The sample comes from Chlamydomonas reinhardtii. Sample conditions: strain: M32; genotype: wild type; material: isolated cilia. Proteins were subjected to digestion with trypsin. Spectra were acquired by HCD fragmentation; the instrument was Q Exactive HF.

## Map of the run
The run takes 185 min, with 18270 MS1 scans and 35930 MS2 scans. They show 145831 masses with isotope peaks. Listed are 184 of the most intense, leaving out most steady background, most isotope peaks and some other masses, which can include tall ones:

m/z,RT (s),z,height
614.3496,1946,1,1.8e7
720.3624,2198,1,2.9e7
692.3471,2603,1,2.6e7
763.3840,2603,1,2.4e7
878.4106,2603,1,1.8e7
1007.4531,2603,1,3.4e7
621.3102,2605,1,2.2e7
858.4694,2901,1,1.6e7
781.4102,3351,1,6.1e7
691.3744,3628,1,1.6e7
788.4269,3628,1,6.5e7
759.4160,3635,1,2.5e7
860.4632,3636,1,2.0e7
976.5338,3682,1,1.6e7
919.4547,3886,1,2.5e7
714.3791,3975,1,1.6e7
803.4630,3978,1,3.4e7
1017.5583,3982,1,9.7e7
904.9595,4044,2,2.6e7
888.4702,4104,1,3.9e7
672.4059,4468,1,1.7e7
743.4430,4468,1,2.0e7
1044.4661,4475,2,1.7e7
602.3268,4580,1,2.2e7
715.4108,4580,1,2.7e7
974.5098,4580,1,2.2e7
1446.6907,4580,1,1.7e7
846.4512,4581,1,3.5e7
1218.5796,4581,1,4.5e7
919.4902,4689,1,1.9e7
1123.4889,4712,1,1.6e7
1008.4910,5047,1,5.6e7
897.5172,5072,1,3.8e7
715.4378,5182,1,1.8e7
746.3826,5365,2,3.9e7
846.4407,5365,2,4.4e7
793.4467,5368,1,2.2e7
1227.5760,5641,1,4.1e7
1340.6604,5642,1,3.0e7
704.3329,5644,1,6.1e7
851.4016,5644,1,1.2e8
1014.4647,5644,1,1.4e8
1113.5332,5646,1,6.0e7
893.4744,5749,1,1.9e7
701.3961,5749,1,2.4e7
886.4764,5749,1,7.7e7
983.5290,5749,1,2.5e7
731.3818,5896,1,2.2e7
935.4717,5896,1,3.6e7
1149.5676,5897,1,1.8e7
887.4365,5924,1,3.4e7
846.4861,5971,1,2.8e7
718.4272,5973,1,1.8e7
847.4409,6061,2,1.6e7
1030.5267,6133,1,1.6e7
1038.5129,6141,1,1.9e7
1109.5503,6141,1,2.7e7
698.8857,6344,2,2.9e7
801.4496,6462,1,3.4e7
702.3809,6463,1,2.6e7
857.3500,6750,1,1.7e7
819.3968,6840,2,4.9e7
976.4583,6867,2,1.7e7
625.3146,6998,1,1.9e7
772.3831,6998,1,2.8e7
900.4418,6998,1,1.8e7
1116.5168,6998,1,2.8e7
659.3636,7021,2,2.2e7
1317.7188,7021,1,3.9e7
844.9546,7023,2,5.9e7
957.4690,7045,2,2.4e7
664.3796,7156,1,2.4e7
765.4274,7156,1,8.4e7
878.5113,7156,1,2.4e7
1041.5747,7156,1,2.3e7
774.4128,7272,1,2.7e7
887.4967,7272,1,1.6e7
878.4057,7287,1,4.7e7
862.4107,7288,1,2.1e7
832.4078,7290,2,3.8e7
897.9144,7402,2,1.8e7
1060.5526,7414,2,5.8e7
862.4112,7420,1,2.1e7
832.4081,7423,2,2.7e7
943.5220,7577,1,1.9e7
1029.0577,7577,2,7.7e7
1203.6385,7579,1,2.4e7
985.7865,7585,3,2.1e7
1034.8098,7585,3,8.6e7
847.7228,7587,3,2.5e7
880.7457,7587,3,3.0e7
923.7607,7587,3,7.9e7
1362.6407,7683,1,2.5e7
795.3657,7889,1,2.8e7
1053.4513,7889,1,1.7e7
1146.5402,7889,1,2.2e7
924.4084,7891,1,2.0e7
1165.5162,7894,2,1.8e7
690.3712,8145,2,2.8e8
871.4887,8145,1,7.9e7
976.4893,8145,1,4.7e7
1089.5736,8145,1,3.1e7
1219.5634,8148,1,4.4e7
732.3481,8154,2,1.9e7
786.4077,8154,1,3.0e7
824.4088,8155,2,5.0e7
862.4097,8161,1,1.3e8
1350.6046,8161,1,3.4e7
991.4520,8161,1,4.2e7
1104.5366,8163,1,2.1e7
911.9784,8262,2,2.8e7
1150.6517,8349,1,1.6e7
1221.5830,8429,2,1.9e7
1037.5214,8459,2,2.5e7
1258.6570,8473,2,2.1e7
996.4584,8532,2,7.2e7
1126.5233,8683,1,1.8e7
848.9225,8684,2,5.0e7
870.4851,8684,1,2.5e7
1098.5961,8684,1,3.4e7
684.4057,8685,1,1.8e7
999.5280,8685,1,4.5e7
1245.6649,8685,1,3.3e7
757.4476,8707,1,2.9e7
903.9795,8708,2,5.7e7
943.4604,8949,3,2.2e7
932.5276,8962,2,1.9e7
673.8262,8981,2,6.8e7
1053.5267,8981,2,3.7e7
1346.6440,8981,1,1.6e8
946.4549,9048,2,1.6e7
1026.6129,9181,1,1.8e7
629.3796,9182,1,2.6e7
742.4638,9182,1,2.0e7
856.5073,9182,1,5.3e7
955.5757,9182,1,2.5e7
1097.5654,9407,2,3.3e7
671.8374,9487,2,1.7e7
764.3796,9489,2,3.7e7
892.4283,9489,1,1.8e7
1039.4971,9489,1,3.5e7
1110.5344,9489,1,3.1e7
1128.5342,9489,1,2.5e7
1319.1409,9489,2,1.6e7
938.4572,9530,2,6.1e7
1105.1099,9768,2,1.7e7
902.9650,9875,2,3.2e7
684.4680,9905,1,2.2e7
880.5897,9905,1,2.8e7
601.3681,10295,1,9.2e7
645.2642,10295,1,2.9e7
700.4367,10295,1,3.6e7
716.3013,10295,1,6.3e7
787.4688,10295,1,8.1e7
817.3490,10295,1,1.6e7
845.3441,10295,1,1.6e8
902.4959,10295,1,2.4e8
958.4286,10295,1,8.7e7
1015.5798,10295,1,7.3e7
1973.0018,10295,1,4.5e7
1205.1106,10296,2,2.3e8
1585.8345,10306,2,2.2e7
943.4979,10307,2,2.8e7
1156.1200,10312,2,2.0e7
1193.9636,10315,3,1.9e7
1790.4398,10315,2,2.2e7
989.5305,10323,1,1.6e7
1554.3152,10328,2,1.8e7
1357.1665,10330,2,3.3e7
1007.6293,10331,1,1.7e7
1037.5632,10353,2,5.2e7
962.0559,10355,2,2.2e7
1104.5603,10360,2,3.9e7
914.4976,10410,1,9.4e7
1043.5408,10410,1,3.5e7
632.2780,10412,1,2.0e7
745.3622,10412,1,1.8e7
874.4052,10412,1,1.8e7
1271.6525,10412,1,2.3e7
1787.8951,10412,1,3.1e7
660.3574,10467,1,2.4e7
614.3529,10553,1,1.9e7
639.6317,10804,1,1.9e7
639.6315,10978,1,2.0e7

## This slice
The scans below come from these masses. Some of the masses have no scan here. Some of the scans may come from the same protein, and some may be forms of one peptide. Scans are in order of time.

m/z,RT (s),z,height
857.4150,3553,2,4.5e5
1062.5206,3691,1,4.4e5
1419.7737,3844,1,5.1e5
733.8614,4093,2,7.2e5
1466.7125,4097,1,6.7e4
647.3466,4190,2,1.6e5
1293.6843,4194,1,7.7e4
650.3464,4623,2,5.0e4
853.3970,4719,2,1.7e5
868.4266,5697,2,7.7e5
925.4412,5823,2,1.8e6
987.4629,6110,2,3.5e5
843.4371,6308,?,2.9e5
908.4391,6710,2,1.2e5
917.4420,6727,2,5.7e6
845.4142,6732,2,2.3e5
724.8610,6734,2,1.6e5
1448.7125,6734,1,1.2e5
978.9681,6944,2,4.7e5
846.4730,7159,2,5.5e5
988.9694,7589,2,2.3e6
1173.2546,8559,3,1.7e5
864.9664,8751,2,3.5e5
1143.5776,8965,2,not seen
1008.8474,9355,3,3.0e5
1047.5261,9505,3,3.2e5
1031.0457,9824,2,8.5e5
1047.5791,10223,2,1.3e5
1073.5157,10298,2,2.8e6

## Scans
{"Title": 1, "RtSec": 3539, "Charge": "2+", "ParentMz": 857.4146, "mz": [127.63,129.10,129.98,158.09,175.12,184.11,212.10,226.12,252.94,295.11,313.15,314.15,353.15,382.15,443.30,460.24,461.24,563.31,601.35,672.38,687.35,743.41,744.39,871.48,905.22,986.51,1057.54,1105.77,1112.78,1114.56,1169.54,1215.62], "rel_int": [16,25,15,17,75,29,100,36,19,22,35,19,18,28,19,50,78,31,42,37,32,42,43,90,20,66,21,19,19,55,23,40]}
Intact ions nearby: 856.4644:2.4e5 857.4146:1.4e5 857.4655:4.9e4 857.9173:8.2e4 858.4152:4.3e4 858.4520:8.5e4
Fragment ions:
y1-NH3 158.09
y1 175.12
internal PN-CO 184.11
internal PN 212.10
internal TPN 313.15
y7 601.35
y8 672.38
y9 743.41
y11 871.48
y12 986.51
y13 1057.54
y14 1114.56
y15 1215.62
Peptide matches: {"EGTPNTGADGAAAGGGALAR": "high"}
Source protein: Uncharacterized protein (CHLRE_03g161550v5, A8IFZ1)

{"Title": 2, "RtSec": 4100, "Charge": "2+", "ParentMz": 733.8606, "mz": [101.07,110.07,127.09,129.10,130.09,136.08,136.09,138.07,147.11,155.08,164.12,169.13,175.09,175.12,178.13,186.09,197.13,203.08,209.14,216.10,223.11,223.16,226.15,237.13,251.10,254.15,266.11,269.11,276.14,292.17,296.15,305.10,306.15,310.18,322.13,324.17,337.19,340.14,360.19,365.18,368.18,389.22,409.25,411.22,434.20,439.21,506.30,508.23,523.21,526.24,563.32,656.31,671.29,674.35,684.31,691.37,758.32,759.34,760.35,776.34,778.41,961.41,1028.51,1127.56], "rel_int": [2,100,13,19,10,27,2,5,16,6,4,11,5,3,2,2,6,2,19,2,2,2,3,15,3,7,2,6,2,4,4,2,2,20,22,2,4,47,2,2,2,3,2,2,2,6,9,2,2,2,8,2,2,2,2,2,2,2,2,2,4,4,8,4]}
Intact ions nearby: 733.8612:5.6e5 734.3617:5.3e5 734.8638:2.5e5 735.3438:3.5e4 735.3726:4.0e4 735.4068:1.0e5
Fragment ions:
immonium Q 101.07
immonium H 110.07
internal GP-CO 127.09
y1-H2O 129.10
y1-NH3 130.09
immonium Y 136.08
y1 147.11
internal GP 155.08
internal PV-CO 169.13
a2 175.09
internal QG 186.09
internal PV 197.13
b2 203.08
internal HV-CO 209.14
internal SQ 216.10
internal SY-CO 223.11
internal HV 237.13
internal SY 251.10
internal GPV 254.15
internal MH 269.11
y2-H2O 292.17
internal HVS-H2O 306.15
y2 310.18
b3-H2O 322.13
internal HVS 324.17
b3 340.14
internal PVY 360.19
internal MHV 368.18
y3 409.25
a4 411.22
b4 439.21
y4 506.30
b5-H2O 508.23
b5 526.24
y5 563.32
b6-H2O 671.29
y6-NH3 674.35
y6 691.37
b7 776.34
y7 778.41
b9 961.41
y9 1028.51
y10 1127.56
Peptide matches: {"AMHVSYSQGPVYK": "very high"}
Source protein: Uncharacterized protein (CHLRE_06g261900v5, A8HXB8)

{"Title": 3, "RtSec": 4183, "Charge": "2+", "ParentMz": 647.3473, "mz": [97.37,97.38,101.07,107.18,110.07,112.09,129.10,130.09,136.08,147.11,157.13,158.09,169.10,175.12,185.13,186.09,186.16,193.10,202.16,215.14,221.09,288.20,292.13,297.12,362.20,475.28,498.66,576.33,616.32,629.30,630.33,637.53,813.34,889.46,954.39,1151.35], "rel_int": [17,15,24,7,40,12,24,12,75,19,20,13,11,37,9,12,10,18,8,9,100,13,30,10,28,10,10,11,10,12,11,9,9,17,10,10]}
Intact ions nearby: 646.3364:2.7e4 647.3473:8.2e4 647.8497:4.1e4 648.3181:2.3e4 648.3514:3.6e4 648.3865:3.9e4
Fragment ions:
immonium Q 101.07
y1-H2O 129.10
y1-NH3 130.09
immonium Y 136.08
y1 147.11
internal AI-CO 157.13
internal GQ-CO 158.09
internal AI 185.13
internal GQ 186.09
a2 193.10
internal TL 215.14
b2 221.09
b3 292.13
y3 362.20
y4 475.28
y5 576.33
y8 889.46
Peptide matches: {"YGAIGQQTLSQK": "very high"}
Source protein: Uncharacterized protein (CHLRE_06g261900v5, A8HXB8)

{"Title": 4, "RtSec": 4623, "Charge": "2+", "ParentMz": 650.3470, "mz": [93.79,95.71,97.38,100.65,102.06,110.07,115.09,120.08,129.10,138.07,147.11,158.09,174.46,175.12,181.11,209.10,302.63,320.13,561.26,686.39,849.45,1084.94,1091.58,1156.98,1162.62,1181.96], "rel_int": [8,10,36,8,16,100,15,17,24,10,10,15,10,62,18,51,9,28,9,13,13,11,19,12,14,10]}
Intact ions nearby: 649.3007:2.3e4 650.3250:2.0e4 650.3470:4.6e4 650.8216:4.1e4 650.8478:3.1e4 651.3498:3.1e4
Fragment ions:
immonium E 102.06
immonium H 110.07
y1-NH3 158.09
y1 175.12
a2 181.11
b2 209.10
b3-H2O 320.13
y8 686.39
y9 849.45
y11 1091.58
y12 1162.62
Peptide matches: {"HAELYGAVAAAAR": "high"}
Source protein: EF-hand domain-containing protein (CHLRE_09g399215v5, A0A2K3DEV8)

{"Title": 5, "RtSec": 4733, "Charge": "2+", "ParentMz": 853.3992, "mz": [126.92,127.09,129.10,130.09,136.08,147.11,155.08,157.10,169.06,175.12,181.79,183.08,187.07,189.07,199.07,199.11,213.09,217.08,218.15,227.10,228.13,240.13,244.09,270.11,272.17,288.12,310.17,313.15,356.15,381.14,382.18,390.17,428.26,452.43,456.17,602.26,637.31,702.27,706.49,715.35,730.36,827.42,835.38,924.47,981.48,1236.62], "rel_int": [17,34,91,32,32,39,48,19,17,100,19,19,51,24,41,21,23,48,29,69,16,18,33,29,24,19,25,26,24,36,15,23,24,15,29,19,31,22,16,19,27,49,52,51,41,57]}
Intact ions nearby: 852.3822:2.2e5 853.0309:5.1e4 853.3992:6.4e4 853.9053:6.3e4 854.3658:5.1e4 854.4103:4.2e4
Fragment ions:
a2 155.08
y1 175.12
b2 183.08
b3 270.11
internal ASE 288.12
internal PGTG 313.15
b4-H2O 381.14
y3-NH3 382.18
y6 730.36
y7 827.42
y8 924.47
y9 981.48
y12 1236.62
Peptide matches: {"[Gln->pyro-Glu]-QASEAPGTGPPPFSHSR": "very high"}
Source protein: EF-hand domain-containing protein (CHLRE_09g399215v5, A0A2K3DEV8)

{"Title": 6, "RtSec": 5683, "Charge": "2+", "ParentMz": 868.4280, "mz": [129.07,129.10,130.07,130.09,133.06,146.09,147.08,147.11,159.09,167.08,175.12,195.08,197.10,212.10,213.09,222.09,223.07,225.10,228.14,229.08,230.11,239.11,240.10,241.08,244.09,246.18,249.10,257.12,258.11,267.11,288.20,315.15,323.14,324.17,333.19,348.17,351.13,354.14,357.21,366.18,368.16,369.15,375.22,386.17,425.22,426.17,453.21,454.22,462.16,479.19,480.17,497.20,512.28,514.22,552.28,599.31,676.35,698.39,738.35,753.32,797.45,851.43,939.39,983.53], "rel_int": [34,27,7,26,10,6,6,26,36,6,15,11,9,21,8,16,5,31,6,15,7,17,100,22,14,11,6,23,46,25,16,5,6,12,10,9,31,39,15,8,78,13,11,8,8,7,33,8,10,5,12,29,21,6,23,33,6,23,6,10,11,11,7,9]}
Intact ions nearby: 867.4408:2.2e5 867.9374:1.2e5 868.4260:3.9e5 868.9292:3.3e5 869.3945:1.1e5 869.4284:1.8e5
Fragment ions:
y1-H2O 129.10
y1-NH3 130.09
y1 147.11
immonium W 159.09
internal SH-CO 197.10
a2 212.10
b2-H2O 222.09
b2-NH3 223.07
internal SH 225.10
internal QE-CO 230.11
internal HE-CO 239.11
b2 240.10
y2 246.18
internal HE-H2O 249.10
internal QQ 257.12
internal QE 258.11
internal HE 267.11
internal QW 315.15
internal VSH 324.17
internal HEV-H2O 348.17
b3-NH3 351.13
internal SHE 354.14
y3-H2O 357.21
internal HEV 366.18
b3 368.16
y3 375.22
internal QQE 386.17
internal VSHE 453.21
b4-H2O 479.19
b4-NH3 480.17
b4 497.20
y4 512.28
internal QQEQ 514.22
y5 599.31
y6 698.39
b6 753.32
y7 797.45
b7 939.39
y8 983.53
Peptide matches: {"[Gln->pyro-Glu]-QQQEQQWVVSHEVK": "very high"}
Source protein: Uncharacterized protein (CHLRE_03g161550v5, A8IFZ1)

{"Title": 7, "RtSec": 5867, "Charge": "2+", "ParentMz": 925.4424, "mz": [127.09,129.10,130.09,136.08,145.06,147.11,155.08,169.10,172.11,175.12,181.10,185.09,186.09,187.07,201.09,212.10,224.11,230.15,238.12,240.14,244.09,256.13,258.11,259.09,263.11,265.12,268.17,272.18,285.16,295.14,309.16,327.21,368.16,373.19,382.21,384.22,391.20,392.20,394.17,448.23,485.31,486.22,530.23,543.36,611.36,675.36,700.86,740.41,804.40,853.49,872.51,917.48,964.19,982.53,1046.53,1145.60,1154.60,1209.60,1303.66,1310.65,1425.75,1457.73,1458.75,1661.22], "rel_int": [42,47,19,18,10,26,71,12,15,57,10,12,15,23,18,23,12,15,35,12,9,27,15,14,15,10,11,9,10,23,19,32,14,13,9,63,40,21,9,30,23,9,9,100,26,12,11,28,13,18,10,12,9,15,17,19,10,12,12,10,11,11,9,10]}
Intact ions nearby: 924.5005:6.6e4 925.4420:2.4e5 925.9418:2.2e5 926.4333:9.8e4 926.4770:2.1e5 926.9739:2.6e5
Fragment ions:
y1-H2O 129.10
y1-NH3 130.09
immonium Y 136.08
b2 145.06
y1 147.11
y2-CH4SO 230.15
y3-CH4SO 327.21
b5-H2O 368.16
y3-H2O 373.19
y4-CH4SO 384.22
y3 391.20
y4 448.23
y7-CH4SO 611.36
y7 675.36
y8-CH4SO 740.41
y8 804.40
y9-CH4SO 853.49
y9 917.48
y10-CH4SO 982.53
y10 1046.53
y11-CH4SO 1145.60
y11 1209.60
y13-CH4SO 1303.66
y12 1310.65
Peptide matches: {"SGSPGPGTYELEGGLGPM[Oxidation]K": "very high"}
Source protein: Uncharacterized protein (CHLRE_06g261900v5, A8HXB8)

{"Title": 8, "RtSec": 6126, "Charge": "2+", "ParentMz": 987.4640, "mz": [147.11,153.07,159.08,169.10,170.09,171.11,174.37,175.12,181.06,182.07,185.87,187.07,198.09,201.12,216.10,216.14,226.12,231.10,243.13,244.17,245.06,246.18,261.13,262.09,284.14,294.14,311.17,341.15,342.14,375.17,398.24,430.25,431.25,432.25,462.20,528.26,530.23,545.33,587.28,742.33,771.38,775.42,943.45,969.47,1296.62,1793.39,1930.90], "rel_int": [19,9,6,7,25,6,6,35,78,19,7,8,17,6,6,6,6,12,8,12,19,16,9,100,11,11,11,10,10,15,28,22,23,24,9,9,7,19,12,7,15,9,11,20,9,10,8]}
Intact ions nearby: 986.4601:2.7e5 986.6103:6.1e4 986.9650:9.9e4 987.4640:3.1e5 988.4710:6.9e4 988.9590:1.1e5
Fragment ions:
y1 147.11
b2-CH4SO 198.09
b2-NH3 245.06
y2 246.18
b2 262.09
b3-CH4SO 311.17
b3 375.17
y4 432.25
b4 462.20
y5 545.33
y7 775.42
y12 1296.62
Peptide matches: {"NM[Oxidation]LSSQGSFTETELGEVK at M+1": "high", "NM[Oxidation]LSSQ[Deamidated]GSFTETELGEVK": "very low"}
A deamidated peptide is hard to tell from a heavier isotope of the unmodified one.
Source protein: Elongin-C (CHLRE_01g061442v5, A8JCS9)

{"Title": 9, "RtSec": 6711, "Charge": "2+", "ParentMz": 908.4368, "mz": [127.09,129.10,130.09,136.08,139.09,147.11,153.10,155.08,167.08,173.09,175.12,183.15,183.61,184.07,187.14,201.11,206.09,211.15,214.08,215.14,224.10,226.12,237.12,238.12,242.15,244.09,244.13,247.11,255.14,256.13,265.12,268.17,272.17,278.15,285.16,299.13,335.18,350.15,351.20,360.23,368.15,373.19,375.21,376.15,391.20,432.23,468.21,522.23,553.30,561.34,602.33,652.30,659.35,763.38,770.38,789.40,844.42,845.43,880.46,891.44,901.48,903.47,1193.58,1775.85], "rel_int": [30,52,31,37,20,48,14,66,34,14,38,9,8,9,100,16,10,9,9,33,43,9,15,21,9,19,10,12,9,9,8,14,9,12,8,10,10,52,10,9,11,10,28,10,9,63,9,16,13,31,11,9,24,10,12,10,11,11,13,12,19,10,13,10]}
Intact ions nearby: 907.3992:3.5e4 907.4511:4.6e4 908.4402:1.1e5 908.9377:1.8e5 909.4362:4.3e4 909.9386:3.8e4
Fragment ions:
y1-H2O 129.10
y1-NH3 130.09
immonium Y 136.08
y1 147.11
b3 214.08
internal PGT-H2O 238.12
internal EGG 244.09
internal PGT 256.13
internal LGP 268.17
y2 278.15
internal GGLG 285.16
b5-H2O 350.15
b5 368.15
y3 375.21
y4 432.23
b7 522.23
y6 602.33
y7 659.35
y8-H2O 770.38
y9 901.48
y11 1193.58
Peptide matches: {"S[Dehydrated]GSPGPGTYELEGGLGPMK": "low", "SGS[Dehydrated]PGPGTYELEGGLGPMK": "low"}
The fragments leave the site open.
Source protein: Uncharacterized protein (CHLRE_06g261900v5, A8HXB8)

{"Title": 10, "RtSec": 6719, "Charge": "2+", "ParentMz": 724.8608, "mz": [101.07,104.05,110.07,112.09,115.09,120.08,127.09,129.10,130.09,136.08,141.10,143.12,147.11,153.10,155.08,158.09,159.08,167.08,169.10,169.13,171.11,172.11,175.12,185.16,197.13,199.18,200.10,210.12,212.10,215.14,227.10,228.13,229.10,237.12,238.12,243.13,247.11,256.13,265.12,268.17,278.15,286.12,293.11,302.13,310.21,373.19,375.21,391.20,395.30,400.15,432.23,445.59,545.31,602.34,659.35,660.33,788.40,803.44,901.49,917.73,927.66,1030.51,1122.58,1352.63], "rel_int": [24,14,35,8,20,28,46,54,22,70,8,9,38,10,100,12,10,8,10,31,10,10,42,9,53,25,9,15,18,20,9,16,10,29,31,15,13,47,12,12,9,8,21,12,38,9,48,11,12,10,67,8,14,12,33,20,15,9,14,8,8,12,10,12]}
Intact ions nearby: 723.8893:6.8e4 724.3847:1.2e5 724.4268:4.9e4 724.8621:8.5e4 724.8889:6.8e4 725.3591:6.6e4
Fragment ions:
immonium M 104.05
a2 127.09
y1-H2O 129.10
y1-NH3 130.09
immonium Y 136.08
internal GL-CO 143.12
y1 147.11
b2 155.08
internal GT 159.08
internal GL 171.11
internal EL-CO 215.14
a3 228.13
internal PM 229.10
internal TY-CO 237.12
b3-H2O 238.12
internal EL 243.13
internal TY-H2O 247.11
b3 256.13
internal TY 265.12
internal LGP 268.17
y2 278.15
internal GPM 286.12
internal YE 293.11
y3 375.21
y4 432.23
y5 545.31
y6 602.34
y7 659.35
y8 788.40
y9 901.49
y10 1030.51
Peptide matches: {"PGTYELEGGLGPMK": "very high"}
Source protein: Uncharacterized protein (CHLRE_06g261900v5, A8HXB8)

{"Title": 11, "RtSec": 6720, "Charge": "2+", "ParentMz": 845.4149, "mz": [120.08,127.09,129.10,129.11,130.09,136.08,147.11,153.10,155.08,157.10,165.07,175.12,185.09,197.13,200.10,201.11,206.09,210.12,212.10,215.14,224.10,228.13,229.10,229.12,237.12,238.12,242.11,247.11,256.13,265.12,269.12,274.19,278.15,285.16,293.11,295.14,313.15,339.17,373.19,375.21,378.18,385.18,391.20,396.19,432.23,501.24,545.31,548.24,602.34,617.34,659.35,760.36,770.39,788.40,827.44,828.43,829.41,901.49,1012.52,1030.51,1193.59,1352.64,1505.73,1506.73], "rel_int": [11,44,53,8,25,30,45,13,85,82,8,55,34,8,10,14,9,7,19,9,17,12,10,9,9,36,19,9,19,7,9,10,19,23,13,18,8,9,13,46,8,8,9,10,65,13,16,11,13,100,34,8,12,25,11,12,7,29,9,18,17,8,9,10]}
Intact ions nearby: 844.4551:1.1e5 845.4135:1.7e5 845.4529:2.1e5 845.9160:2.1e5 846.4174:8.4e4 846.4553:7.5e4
Against scan 10, this peptide measures about 241.11 Da heavier. The peaks in common include scan 10's y2, y3, y4, y5, y6, y7, y8 and y9. Shifted by that mass: that scan's b2 to 396.19 (b5 here).
Fragment ions:
internal PG-CO 127.09
y1-H2O 129.10
y1-NH3 130.09
immonium Y 136.08
y1 147.11
internal PG 155.08
a2 157.10
b2 185.09
internal PM-CO 201.11
internal GPG 212.10
b3-H2O 224.10
internal GGL 228.13
internal PM 229.10
internal TY-CO 237.12
internal PGT-H2O 238.12
b3 242.11
internal TY-H2O 247.11
internal PGT 256.13
internal TY 265.12
y2 278.15
internal GGLG 285.16
internal YE 293.11
internal GPGT 313.15
b4 339.17
y3 375.21
b5-H2O 378.18
b5 396.19
y4 432.23
y5 545.31
internal PGTYE 548.24
y6 602.34
y7 659.35
y8-H2O 770.39
y8 788.40
y9 901.49
y10-H2O 1012.52
y11 1193.59
y15 1505.73
y15 13C 1506.73
Peptide matches: {"SPGPGTYELEGGLGPMK": "very high"}
Source protein: Uncharacterized protein (CHLRE_06g261900v5, A8HXB8)

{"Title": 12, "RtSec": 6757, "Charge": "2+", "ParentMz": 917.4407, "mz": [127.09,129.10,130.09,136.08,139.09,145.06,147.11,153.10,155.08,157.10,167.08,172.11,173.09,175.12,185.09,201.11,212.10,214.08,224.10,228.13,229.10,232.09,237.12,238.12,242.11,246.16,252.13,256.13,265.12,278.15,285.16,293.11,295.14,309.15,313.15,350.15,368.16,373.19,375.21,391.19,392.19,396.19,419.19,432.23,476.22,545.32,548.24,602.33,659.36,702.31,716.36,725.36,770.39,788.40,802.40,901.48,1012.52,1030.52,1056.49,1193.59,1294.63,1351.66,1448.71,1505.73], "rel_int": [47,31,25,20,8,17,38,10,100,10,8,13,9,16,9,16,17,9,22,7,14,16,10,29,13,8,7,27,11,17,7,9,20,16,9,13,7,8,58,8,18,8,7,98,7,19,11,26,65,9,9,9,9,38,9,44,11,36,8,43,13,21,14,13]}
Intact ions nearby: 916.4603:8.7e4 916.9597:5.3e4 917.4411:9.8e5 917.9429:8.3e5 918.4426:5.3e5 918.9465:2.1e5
Compared with scan 7, the neutral mass is about 16.00 Da lighter. Recurring here: scan 7's b2 and y1. Shifted by that mass: scan 7's y3 to 375.21, y4 to 432.23, y7 to 659.36, y8 to 788.40, y9 to 901.48.
Fragment ions:
internal PG-CO 127.09
y1-H2O 129.10
y1-NH3 130.09
immonium Y 136.08
b2 145.06
y1 147.11
internal PG 155.08
internal SP-CO 157.10
internal SP-H2O 167.08
internal SP 185.09
internal PM-CO 201.11
internal GPG 212.10
b3-H2O 214.08
internal GSP-H2O 224.10
internal GGL 228.13
internal PM 229.10
b3 232.09
internal TY-CO 237.12
internal PGT-H2O 238.12
internal GSP 242.11
internal PGP 252.13
internal PGT 256.13
internal TY 265.12
y2 278.15
internal GGLG 285.16
internal YE 293.11
internal PGPG 309.15
internal GPGT 313.15
b5-H2O 368.16
y3 375.21
internal PGTY 419.19
y4 432.23
y5 545.32
internal PGTYE 548.24
y6 602.33
y7 659.36
y8-H2O 770.39
y8 788.40
y9 901.48
y10-H2O 1012.52
y10 1030.52
y11 1193.59
y12 1294.63
y13 1351.66
y14 1448.71
y15 1505.73
Peptide matches: {"SGSPGPGTYELEGGLGPMK": "very high"}
Source protein: Uncharacterized protein (CHLRE_06g261900v5, A8HXB8)

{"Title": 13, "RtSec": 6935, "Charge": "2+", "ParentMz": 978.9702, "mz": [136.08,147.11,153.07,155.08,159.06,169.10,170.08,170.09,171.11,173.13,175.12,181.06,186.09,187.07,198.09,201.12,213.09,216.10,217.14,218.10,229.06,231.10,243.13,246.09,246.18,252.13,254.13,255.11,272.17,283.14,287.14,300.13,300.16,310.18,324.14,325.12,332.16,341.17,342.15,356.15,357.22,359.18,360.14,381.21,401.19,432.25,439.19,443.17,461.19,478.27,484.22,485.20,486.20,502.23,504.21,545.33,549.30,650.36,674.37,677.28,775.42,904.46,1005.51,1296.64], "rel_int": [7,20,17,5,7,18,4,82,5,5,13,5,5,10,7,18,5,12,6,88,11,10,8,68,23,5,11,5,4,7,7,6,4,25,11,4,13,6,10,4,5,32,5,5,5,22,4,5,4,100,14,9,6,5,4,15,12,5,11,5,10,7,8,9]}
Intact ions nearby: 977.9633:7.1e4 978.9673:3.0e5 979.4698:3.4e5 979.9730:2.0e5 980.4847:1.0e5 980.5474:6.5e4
Fragment ions:
y1 147.11
a2 218.10
b2-NH3 229.06
b2 246.09
y2 246.18
b3-H2O 341.17
b3-NH3 342.15
y3-H2O 357.22
b3 359.18
y4 432.25
internal TETE 461.19
y5 545.33
y6 674.37
y7 775.42
y8 904.46
y9 1005.51
y12 1296.64
Peptide matches: {"NMLSSQGSFTETELGEVK": "very high"}
Source protein: Elongin-C (CHLRE_01g061442v5, A8JCS9)

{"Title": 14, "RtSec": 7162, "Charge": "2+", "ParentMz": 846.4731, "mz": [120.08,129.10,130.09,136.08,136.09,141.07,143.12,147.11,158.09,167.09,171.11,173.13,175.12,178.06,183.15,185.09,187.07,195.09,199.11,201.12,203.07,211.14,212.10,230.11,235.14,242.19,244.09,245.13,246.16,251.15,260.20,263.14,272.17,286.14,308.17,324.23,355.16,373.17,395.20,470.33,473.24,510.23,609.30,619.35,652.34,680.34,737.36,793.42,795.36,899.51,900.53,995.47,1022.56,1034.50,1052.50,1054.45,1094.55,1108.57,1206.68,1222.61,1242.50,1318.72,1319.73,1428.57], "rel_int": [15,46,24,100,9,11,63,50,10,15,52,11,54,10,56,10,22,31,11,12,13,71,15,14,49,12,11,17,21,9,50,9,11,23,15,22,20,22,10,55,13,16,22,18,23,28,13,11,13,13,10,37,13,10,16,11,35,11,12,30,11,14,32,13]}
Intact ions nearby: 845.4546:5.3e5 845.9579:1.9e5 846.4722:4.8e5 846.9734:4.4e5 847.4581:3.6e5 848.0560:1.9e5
Fragment ions:
y1-H2O 129.10
y1-NH3 130.09
a2 143.12
y1 147.11
b2 171.11
y2-H2O 242.19
y2 260.20
b3 286.14
internal IGH 308.17
internal PLL 324.23
b4-H2O 355.16
b4 373.17
internal SIGH 395.20
y4 470.33
a7 652.34
b7 680.34
b8 793.42
y8 899.51
b10 995.47
b11 1094.55
y11 1206.68
b12 1222.61
Peptide matches: {"AVDSIGHLSDVQPLLK": "very high"}
Source protein: Uncharacterized protein (CHLRE_03g161550v5, A8IFZ1)

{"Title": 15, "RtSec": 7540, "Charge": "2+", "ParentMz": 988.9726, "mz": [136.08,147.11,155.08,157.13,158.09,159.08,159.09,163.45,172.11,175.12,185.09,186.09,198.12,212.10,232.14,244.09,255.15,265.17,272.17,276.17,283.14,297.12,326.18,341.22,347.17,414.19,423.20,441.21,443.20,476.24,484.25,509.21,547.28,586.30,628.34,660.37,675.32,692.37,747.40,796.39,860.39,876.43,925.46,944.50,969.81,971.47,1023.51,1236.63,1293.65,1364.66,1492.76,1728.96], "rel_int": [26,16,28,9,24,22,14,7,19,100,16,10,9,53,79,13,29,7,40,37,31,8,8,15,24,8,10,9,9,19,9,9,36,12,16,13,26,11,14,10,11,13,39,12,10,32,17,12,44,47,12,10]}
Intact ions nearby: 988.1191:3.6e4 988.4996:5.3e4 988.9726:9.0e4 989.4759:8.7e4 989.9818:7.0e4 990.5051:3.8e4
Fragment ions:
y1-NH3 158.09
b2 159.08
y1 175.12
internal GGA 186.09
internal PGG 212.10
internal AGD 244.09
y2 276.17
internal PGGA 283.14
y4 476.24
y5 547.28
y6 660.37
y7 747.40
y8 876.43
y9 1023.51
y12 1236.63
y13 1293.65
y14 1364.66
y16 1492.76
Peptide matches: {"SAGDPGGAAGGGVFESLAAETR": "very high"}
Source protein: EF-hand domain-containing protein (CHLRE_09g399215v5, A0A2K3DEV8)

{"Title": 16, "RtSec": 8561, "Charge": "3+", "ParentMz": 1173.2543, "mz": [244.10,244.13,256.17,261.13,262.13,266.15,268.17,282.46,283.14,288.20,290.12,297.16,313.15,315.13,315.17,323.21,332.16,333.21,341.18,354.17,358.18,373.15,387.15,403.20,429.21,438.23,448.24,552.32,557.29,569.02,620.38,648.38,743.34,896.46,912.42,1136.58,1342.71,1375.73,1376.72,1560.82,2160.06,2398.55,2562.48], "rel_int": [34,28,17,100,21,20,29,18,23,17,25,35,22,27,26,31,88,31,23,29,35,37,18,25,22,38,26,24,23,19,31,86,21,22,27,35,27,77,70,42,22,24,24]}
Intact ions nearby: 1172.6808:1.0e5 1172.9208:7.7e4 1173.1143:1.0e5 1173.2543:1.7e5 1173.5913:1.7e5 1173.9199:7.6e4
Fragment ions:
internal AAT 244.13
b2 261.13
b3-CH4SO 268.17
internal M[Oxidation]AA 290.12
internal PAAG 297.16
internal DAAG 315.13
internal EGK 315.17
b3 332.16
y3 333.21
b4 403.20
y4 448.24
b6-H2O 557.29
y11 1136.58
y14 1375.73
y16 1560.82
Peptide matches: {"LM[Oxidation]AATALDAAGSAAPAAGGEGGEGKPAAGGFSNLLDSVK at M+1": "low"}
Source protein: Uncharacterized protein (CHLRE_03g161550v5, A8IFZ1), if the peptide is right

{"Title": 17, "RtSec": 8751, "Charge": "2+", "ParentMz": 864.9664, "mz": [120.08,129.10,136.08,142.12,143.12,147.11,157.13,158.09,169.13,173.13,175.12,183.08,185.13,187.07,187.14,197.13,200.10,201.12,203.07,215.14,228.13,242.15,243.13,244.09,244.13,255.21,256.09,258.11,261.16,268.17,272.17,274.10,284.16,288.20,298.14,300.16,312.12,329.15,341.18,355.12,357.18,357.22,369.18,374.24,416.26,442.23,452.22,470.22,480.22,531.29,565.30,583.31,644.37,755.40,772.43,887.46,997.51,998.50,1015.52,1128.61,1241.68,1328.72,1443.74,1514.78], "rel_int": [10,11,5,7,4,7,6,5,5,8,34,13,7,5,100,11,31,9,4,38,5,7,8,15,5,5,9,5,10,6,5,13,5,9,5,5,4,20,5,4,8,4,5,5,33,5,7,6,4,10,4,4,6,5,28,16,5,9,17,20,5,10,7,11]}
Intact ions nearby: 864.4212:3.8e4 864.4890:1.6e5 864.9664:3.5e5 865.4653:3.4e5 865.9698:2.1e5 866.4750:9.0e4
Fragment ions:
internal IA-CO 157.13
y1-NH3 158.09
internal SL-CO 173.13
y1 175.12
internal IA 185.13
internal AD 187.07
a2 187.14
b2-H2O 197.13
internal SL 201.12
internal DS 203.07
b2 215.14
internal LQ 242.15
internal QD 244.09
internal ADS-H2O 256.09
b3-H2O 268.17
internal ADS 274.10
y2 288.20
internal IAD 300.16
internal LQD 357.18
y3 416.26
b5-H2O 470.22
y4 531.29
b6-H2O 583.31
y5 644.37
y6-NH3 755.40
y6 772.43
y7 887.46
y8-H2O 997.51
y8-NH3 998.50
y8 1015.52
y9 1128.61
y10 1241.68
y11 1328.72
y12 1443.74
y13 1514.78
Peptide matches: {"TIADSLLQDQIDQLR": "very high"}
Source protein: Uncharacterized protein (CHLRE_03g161550v5, A8IFZ1)

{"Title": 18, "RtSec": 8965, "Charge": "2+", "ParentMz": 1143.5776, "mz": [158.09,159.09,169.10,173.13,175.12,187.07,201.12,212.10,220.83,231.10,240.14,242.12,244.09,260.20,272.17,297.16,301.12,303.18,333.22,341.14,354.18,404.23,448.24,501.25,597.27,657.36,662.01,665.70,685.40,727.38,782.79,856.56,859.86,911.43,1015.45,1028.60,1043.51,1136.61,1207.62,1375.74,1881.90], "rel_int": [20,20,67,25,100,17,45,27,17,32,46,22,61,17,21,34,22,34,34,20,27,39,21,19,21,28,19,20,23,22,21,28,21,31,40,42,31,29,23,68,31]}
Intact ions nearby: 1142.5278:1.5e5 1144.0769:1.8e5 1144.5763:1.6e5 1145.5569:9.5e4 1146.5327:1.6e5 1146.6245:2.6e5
Fragment ions:
b2 169.10
b3 240.14
internal GGE 244.09
b4 297.16
internal GGEG 301.12
y3 333.22
b5 354.18
y4 448.24
internal PAAGGF 501.25
b8 597.27
b11 911.43
y11 1136.61
y12 1207.62
y14 1375.74
Peptide matches: {"PAAGGEGGEGKPAAGGFSNLLDSVK": "high"}
Source protein: Uncharacterized protein (CHLRE_03g161550v5, A8IFZ1)

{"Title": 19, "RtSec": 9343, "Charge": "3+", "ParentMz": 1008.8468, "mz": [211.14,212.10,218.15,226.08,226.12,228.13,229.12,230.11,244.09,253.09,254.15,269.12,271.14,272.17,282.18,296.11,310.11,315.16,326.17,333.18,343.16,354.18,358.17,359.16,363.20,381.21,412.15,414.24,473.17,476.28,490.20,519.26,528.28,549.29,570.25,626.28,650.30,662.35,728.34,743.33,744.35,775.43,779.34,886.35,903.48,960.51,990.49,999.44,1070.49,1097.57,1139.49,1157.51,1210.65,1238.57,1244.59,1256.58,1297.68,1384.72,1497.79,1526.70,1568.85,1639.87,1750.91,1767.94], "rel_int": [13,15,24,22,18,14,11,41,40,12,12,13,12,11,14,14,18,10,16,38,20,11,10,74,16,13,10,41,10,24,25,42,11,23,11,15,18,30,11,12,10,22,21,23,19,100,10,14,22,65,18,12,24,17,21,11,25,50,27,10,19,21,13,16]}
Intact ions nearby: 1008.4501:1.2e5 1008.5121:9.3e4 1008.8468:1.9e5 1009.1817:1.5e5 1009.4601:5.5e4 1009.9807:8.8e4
Fragment ions:
internal VQ 228.13
internal DL 229.12
b3-H2O 244.09
internal HD 253.09
internal QAA 271.14
internal GHD 310.11
internal SVQ 315.16
b4-H2O 343.16
y3 363.20
y4 476.28
y10²⁺ 549.29
b12-H2O²⁺ 570.25
y6 662.35
b15²⁺ 728.34
y7 775.43
b9 886.35
y8 903.48
y9 960.51
b10 999.44
b11 1070.49
y10 1097.57
b12-H2O 1139.49
b12 1157.51
y11 1210.65
b13-H2O 1238.57
b13 1256.58
y12 1297.68
y13 1384.72
y14 1497.79
b16 1526.70
y15 1568.85
y16 1639.87
y17-NH3 1750.91
y17 1767.94
Peptide matches: {"SSSVSEGHDLASVQAALSSLHGQLGELSTR at M+1": "very high"}
Source protein: Uncharacterized protein (CHLRE_03g161550v5, A8IFZ1)

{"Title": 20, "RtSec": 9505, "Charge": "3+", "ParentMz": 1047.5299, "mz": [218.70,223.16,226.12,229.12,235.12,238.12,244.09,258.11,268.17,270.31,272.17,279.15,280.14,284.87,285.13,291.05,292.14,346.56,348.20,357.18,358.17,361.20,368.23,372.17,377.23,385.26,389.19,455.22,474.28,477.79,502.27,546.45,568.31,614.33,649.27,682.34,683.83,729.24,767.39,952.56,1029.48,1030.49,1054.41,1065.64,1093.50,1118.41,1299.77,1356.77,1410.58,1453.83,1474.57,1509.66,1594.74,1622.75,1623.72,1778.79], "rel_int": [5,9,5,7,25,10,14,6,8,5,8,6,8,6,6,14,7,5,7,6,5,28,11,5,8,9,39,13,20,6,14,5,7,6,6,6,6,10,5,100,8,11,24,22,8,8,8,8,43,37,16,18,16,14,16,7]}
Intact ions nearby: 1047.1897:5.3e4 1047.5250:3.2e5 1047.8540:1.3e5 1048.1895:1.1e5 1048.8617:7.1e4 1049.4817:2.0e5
Fragment ions:
internal GPH 292.14
internal PHI 348.20
internal LDQ 357.18
internal TQQ 358.17
y3-NH3 368.23
y3 385.26
internal PGPH 389.19
internal PTQQ 455.22
internal PGPHI 502.27
internal PTQQL 568.31
internal PLDQLD 682.34
y8 952.56
b18-H2O²⁺ 1029.48
y9 1065.64
y11 1299.77
y12 1356.77
y13 1453.83
Peptide matches: {"C[Carbamidomethyl]MAC[Carbamidomethyl]DRPLDQLDVLPGPHIPTQQLPIR": "low"}
Source protein: Uncharacterized protein (CHLRE_03g161550v5, A8IFZ1), if the peptide is right

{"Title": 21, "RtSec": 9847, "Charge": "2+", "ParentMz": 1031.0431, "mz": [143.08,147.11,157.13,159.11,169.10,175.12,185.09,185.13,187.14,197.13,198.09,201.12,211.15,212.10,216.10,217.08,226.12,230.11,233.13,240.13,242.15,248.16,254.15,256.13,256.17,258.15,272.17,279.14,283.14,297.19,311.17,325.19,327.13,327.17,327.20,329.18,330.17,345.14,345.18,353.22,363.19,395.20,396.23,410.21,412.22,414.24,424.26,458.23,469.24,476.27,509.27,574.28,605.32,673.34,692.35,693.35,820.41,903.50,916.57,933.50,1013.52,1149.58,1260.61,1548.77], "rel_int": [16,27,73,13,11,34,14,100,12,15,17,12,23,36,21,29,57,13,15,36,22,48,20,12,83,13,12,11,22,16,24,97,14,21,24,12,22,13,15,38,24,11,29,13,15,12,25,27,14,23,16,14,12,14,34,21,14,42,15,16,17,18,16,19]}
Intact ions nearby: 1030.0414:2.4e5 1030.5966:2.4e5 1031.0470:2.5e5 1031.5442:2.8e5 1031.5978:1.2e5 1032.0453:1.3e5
Fragment ions:
y1 147.11
a2 157.13
b2 185.13
internal AAS-H2O 212.10
internal AAS 230.11
internal ASV-H2O 240.13
y2 248.16
b3 256.17
internal ASV 258.15
internal LQS-H2O 311.17
internal QSE-H2O 327.13
b4 327.20
internal LQS 329.18
internal SEL 330.17
internal QSE 345.14
y3-H2O 345.18
y3 363.19
b5-H2O 396.23
b5 414.24
internal LQSE 458.23
y4 476.27
y5 605.32
y6 692.35
y7 820.41
y8 933.50
y10 1149.58
y11-NH3 1260.61
y14 1548.77
Peptide matches: {"ALAASVSALQSELQSELDTK": "very high"}
Source protein: Uncharacterized protein (CHLRE_03g161550v5, A8IFZ1)

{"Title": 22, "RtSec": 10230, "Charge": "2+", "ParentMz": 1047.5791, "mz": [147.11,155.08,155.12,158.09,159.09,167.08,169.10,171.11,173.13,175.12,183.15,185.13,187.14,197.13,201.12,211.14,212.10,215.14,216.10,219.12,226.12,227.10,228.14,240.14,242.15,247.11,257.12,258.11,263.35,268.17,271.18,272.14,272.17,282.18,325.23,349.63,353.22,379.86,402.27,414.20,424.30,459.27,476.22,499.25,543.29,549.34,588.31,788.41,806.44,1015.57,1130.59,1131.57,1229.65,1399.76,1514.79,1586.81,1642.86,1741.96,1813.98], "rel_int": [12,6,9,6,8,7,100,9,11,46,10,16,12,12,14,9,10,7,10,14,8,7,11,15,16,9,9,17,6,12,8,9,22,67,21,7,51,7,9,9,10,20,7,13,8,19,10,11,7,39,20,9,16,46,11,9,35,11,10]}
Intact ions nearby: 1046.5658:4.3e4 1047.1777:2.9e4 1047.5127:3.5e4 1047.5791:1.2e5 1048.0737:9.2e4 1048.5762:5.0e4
Fragment ions:
y1-NH3 158.09
b2 169.10
internal AV 171.11
y1 175.12
internal AL 185.13
internal SGA 216.10
internal AVG 228.14
internal GAL 242.15
y2-NH3 272.14
b3 282.18
a4 325.23
b4 353.22
internal EAVN 414.20
y4 459.27
y5 588.31
y10 1015.57
y11 1130.59
y12 1229.65
y14 1399.76
y15 1514.79
y17 1642.86
Peptide matches: {"PALAVGADGLVDSGALVEAVNR": "high"}
Source protein: Uncharacterized protein (CHLRE_03g161550v5, A8IFZ1)

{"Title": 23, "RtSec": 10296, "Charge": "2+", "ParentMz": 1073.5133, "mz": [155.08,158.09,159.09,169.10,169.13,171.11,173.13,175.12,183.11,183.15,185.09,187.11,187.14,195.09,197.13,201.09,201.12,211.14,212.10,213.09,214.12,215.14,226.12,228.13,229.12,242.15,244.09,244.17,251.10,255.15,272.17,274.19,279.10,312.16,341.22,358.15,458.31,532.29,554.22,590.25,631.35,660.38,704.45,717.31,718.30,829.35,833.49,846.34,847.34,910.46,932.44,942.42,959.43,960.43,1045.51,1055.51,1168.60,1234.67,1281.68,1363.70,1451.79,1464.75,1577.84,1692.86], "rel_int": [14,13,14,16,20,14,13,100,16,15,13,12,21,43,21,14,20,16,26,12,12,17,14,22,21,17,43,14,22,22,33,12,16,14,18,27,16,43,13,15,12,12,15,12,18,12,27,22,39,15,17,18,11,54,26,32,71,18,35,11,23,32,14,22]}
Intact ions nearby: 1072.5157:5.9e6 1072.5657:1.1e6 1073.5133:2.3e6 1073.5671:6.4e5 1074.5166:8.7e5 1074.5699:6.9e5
Fragment ions:
y1-NH3 158.09
y1 175.12
b3 244.09
y2 274.19
internal GLIG 341.22
y4 458.31
y6 704.45
y7 833.49
y10 1168.60
y11 1281.68
y13 1451.79
Peptide matches: {"AGDYDGDGLIGYDEFVAIVR at M+1": "high"}
Source protein: EF-hand domain-containing protein (CHLRE_09g399215v5, A0A2K3DEV8)

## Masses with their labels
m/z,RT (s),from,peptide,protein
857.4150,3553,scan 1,EGTPNTGADGAAAGGGALAR,Uncharacterized protein (A8IFZ1)
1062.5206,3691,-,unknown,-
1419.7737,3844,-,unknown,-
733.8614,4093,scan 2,AMHVSYSQGPVYK,Uncharacterized protein (A8HXB8)
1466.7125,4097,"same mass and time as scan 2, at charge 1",AMHVSYSQGPVYK,Uncharacterized protein (A8HXB8)
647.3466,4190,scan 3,YGAIGQQTLSQK,Uncharacterized protein (A8HXB8)
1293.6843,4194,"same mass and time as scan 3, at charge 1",YGAIGQQTLSQK,Uncharacterized protein (A8HXB8)
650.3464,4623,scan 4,HAELYGAVAAAAR,EF-hand domain-containing protein (A0A2K3DEV8)
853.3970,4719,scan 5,[Gln->pyro-Glu]-QASEAPGTGPPPFSHSR,EF-hand domain-containing protein (A0A2K3DEV8)
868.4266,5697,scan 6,[Gln->pyro-Glu]-QQQEQQWVVSHEVK,Uncharacterized protein (A8IFZ1)
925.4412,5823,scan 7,SGSPGPGTYELEGGLGPM[Oxidation]K,Uncharacterized protein (A8HXB8)
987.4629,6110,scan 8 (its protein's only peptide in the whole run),NM[Oxidation]LSSQGSFTETELGEVK at M+1,Elongin-C (A8JCS9) (rests on one peptide)
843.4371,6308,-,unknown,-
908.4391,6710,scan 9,S[Dehydrated]GSPGPGTYELEGGLGPMK (site uncertain),Uncharacterized protein (A8HXB8)
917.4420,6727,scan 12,SGSPGPGTYELEGGLGPMK,Uncharacterized protein (A8HXB8)
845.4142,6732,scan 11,SPGPGTYELEGGLGPMK,Uncharacterized protein (A8HXB8)
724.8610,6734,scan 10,PGTYELEGGLGPMK,Uncharacterized protein (A8HXB8)
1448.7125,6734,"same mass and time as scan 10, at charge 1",PGTYELEGGLGPMK,Uncharacterized protein (A8HXB8)
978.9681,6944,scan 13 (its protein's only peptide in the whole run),NMLSSQGSFTETELGEVK,Elongin-C (A8JCS9) (rests on one peptide)
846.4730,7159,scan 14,AVDSIGHLSDVQPLLK,Uncharacterized protein (A8IFZ1)
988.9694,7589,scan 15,SAGDPGGAAGGGVFESLAAETR,EF-hand domain-containing protein (A0A2K3DEV8)
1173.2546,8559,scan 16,LM[Oxidation]AATALDAAGSAAPAAGGEGGEGKPAAGGFSNLLDSVK at M+1 (uncertain),"Uncharacterized protein (A8IFZ1), if the peptide is right"
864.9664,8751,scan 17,TIADSLLQDQIDQLR,Uncharacterized protein (A8IFZ1)
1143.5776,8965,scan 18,PAAGGEGGEGKPAAGGFSNLLDSVK,Uncharacterized protein (A8IFZ1)
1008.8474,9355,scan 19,SSSVSEGHDLASVQAALSSLHGQLGELSTR at M+1,Uncharacterized protein (A8IFZ1)
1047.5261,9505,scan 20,C[Carbamidomethyl]MAC[Carbamidomethyl]DRPLDQLDVLPGPHIPTQQLPIR (uncertain),"Uncharacterized protein (A8IFZ1), if the peptide is right"
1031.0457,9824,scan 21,ALAASVSALQSELQSELDTK,Uncharacterized protein (A8IFZ1)
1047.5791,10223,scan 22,PALAVGADGLVDSGALVEAVNR,Uncharacterized protein (A8IFZ1)
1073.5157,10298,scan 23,AGDYDGDGLIGYDEFVAIVR at M+1,EF-hand domain-containing protein (A0A2K3DEV8)

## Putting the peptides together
- Scans 1, 6, 14, 17, 18, 19, 21 and 22: 8 peptides of Uncharacterized protein (CHLRE_03g161550v5, A8IFZ1). These scans cover residues 44-58, 171-190, 228-249, 365-380, 449-462, 521-550, 627-651 and 762-781 of its 1122 residues. Scans 16 and 20 may belong here too.
- Scans 2, 3, 7, 9, 10, 11 and 12: 5 peptides of Uncharacterized protein (CHLRE_06g261900v5, A8HXB8). These scans cover residues 51-63, 95-113 and 203-214 of its 297 residues.
- Scans 4, 5, 15 and 23: 4 peptides of EF-hand domain-containing protein (CHLRE_09g399215v5, A0A2K3DEV8). These scans cover residues 18-34, 252-273, 370-382 and 826-845 of its 1356 residues.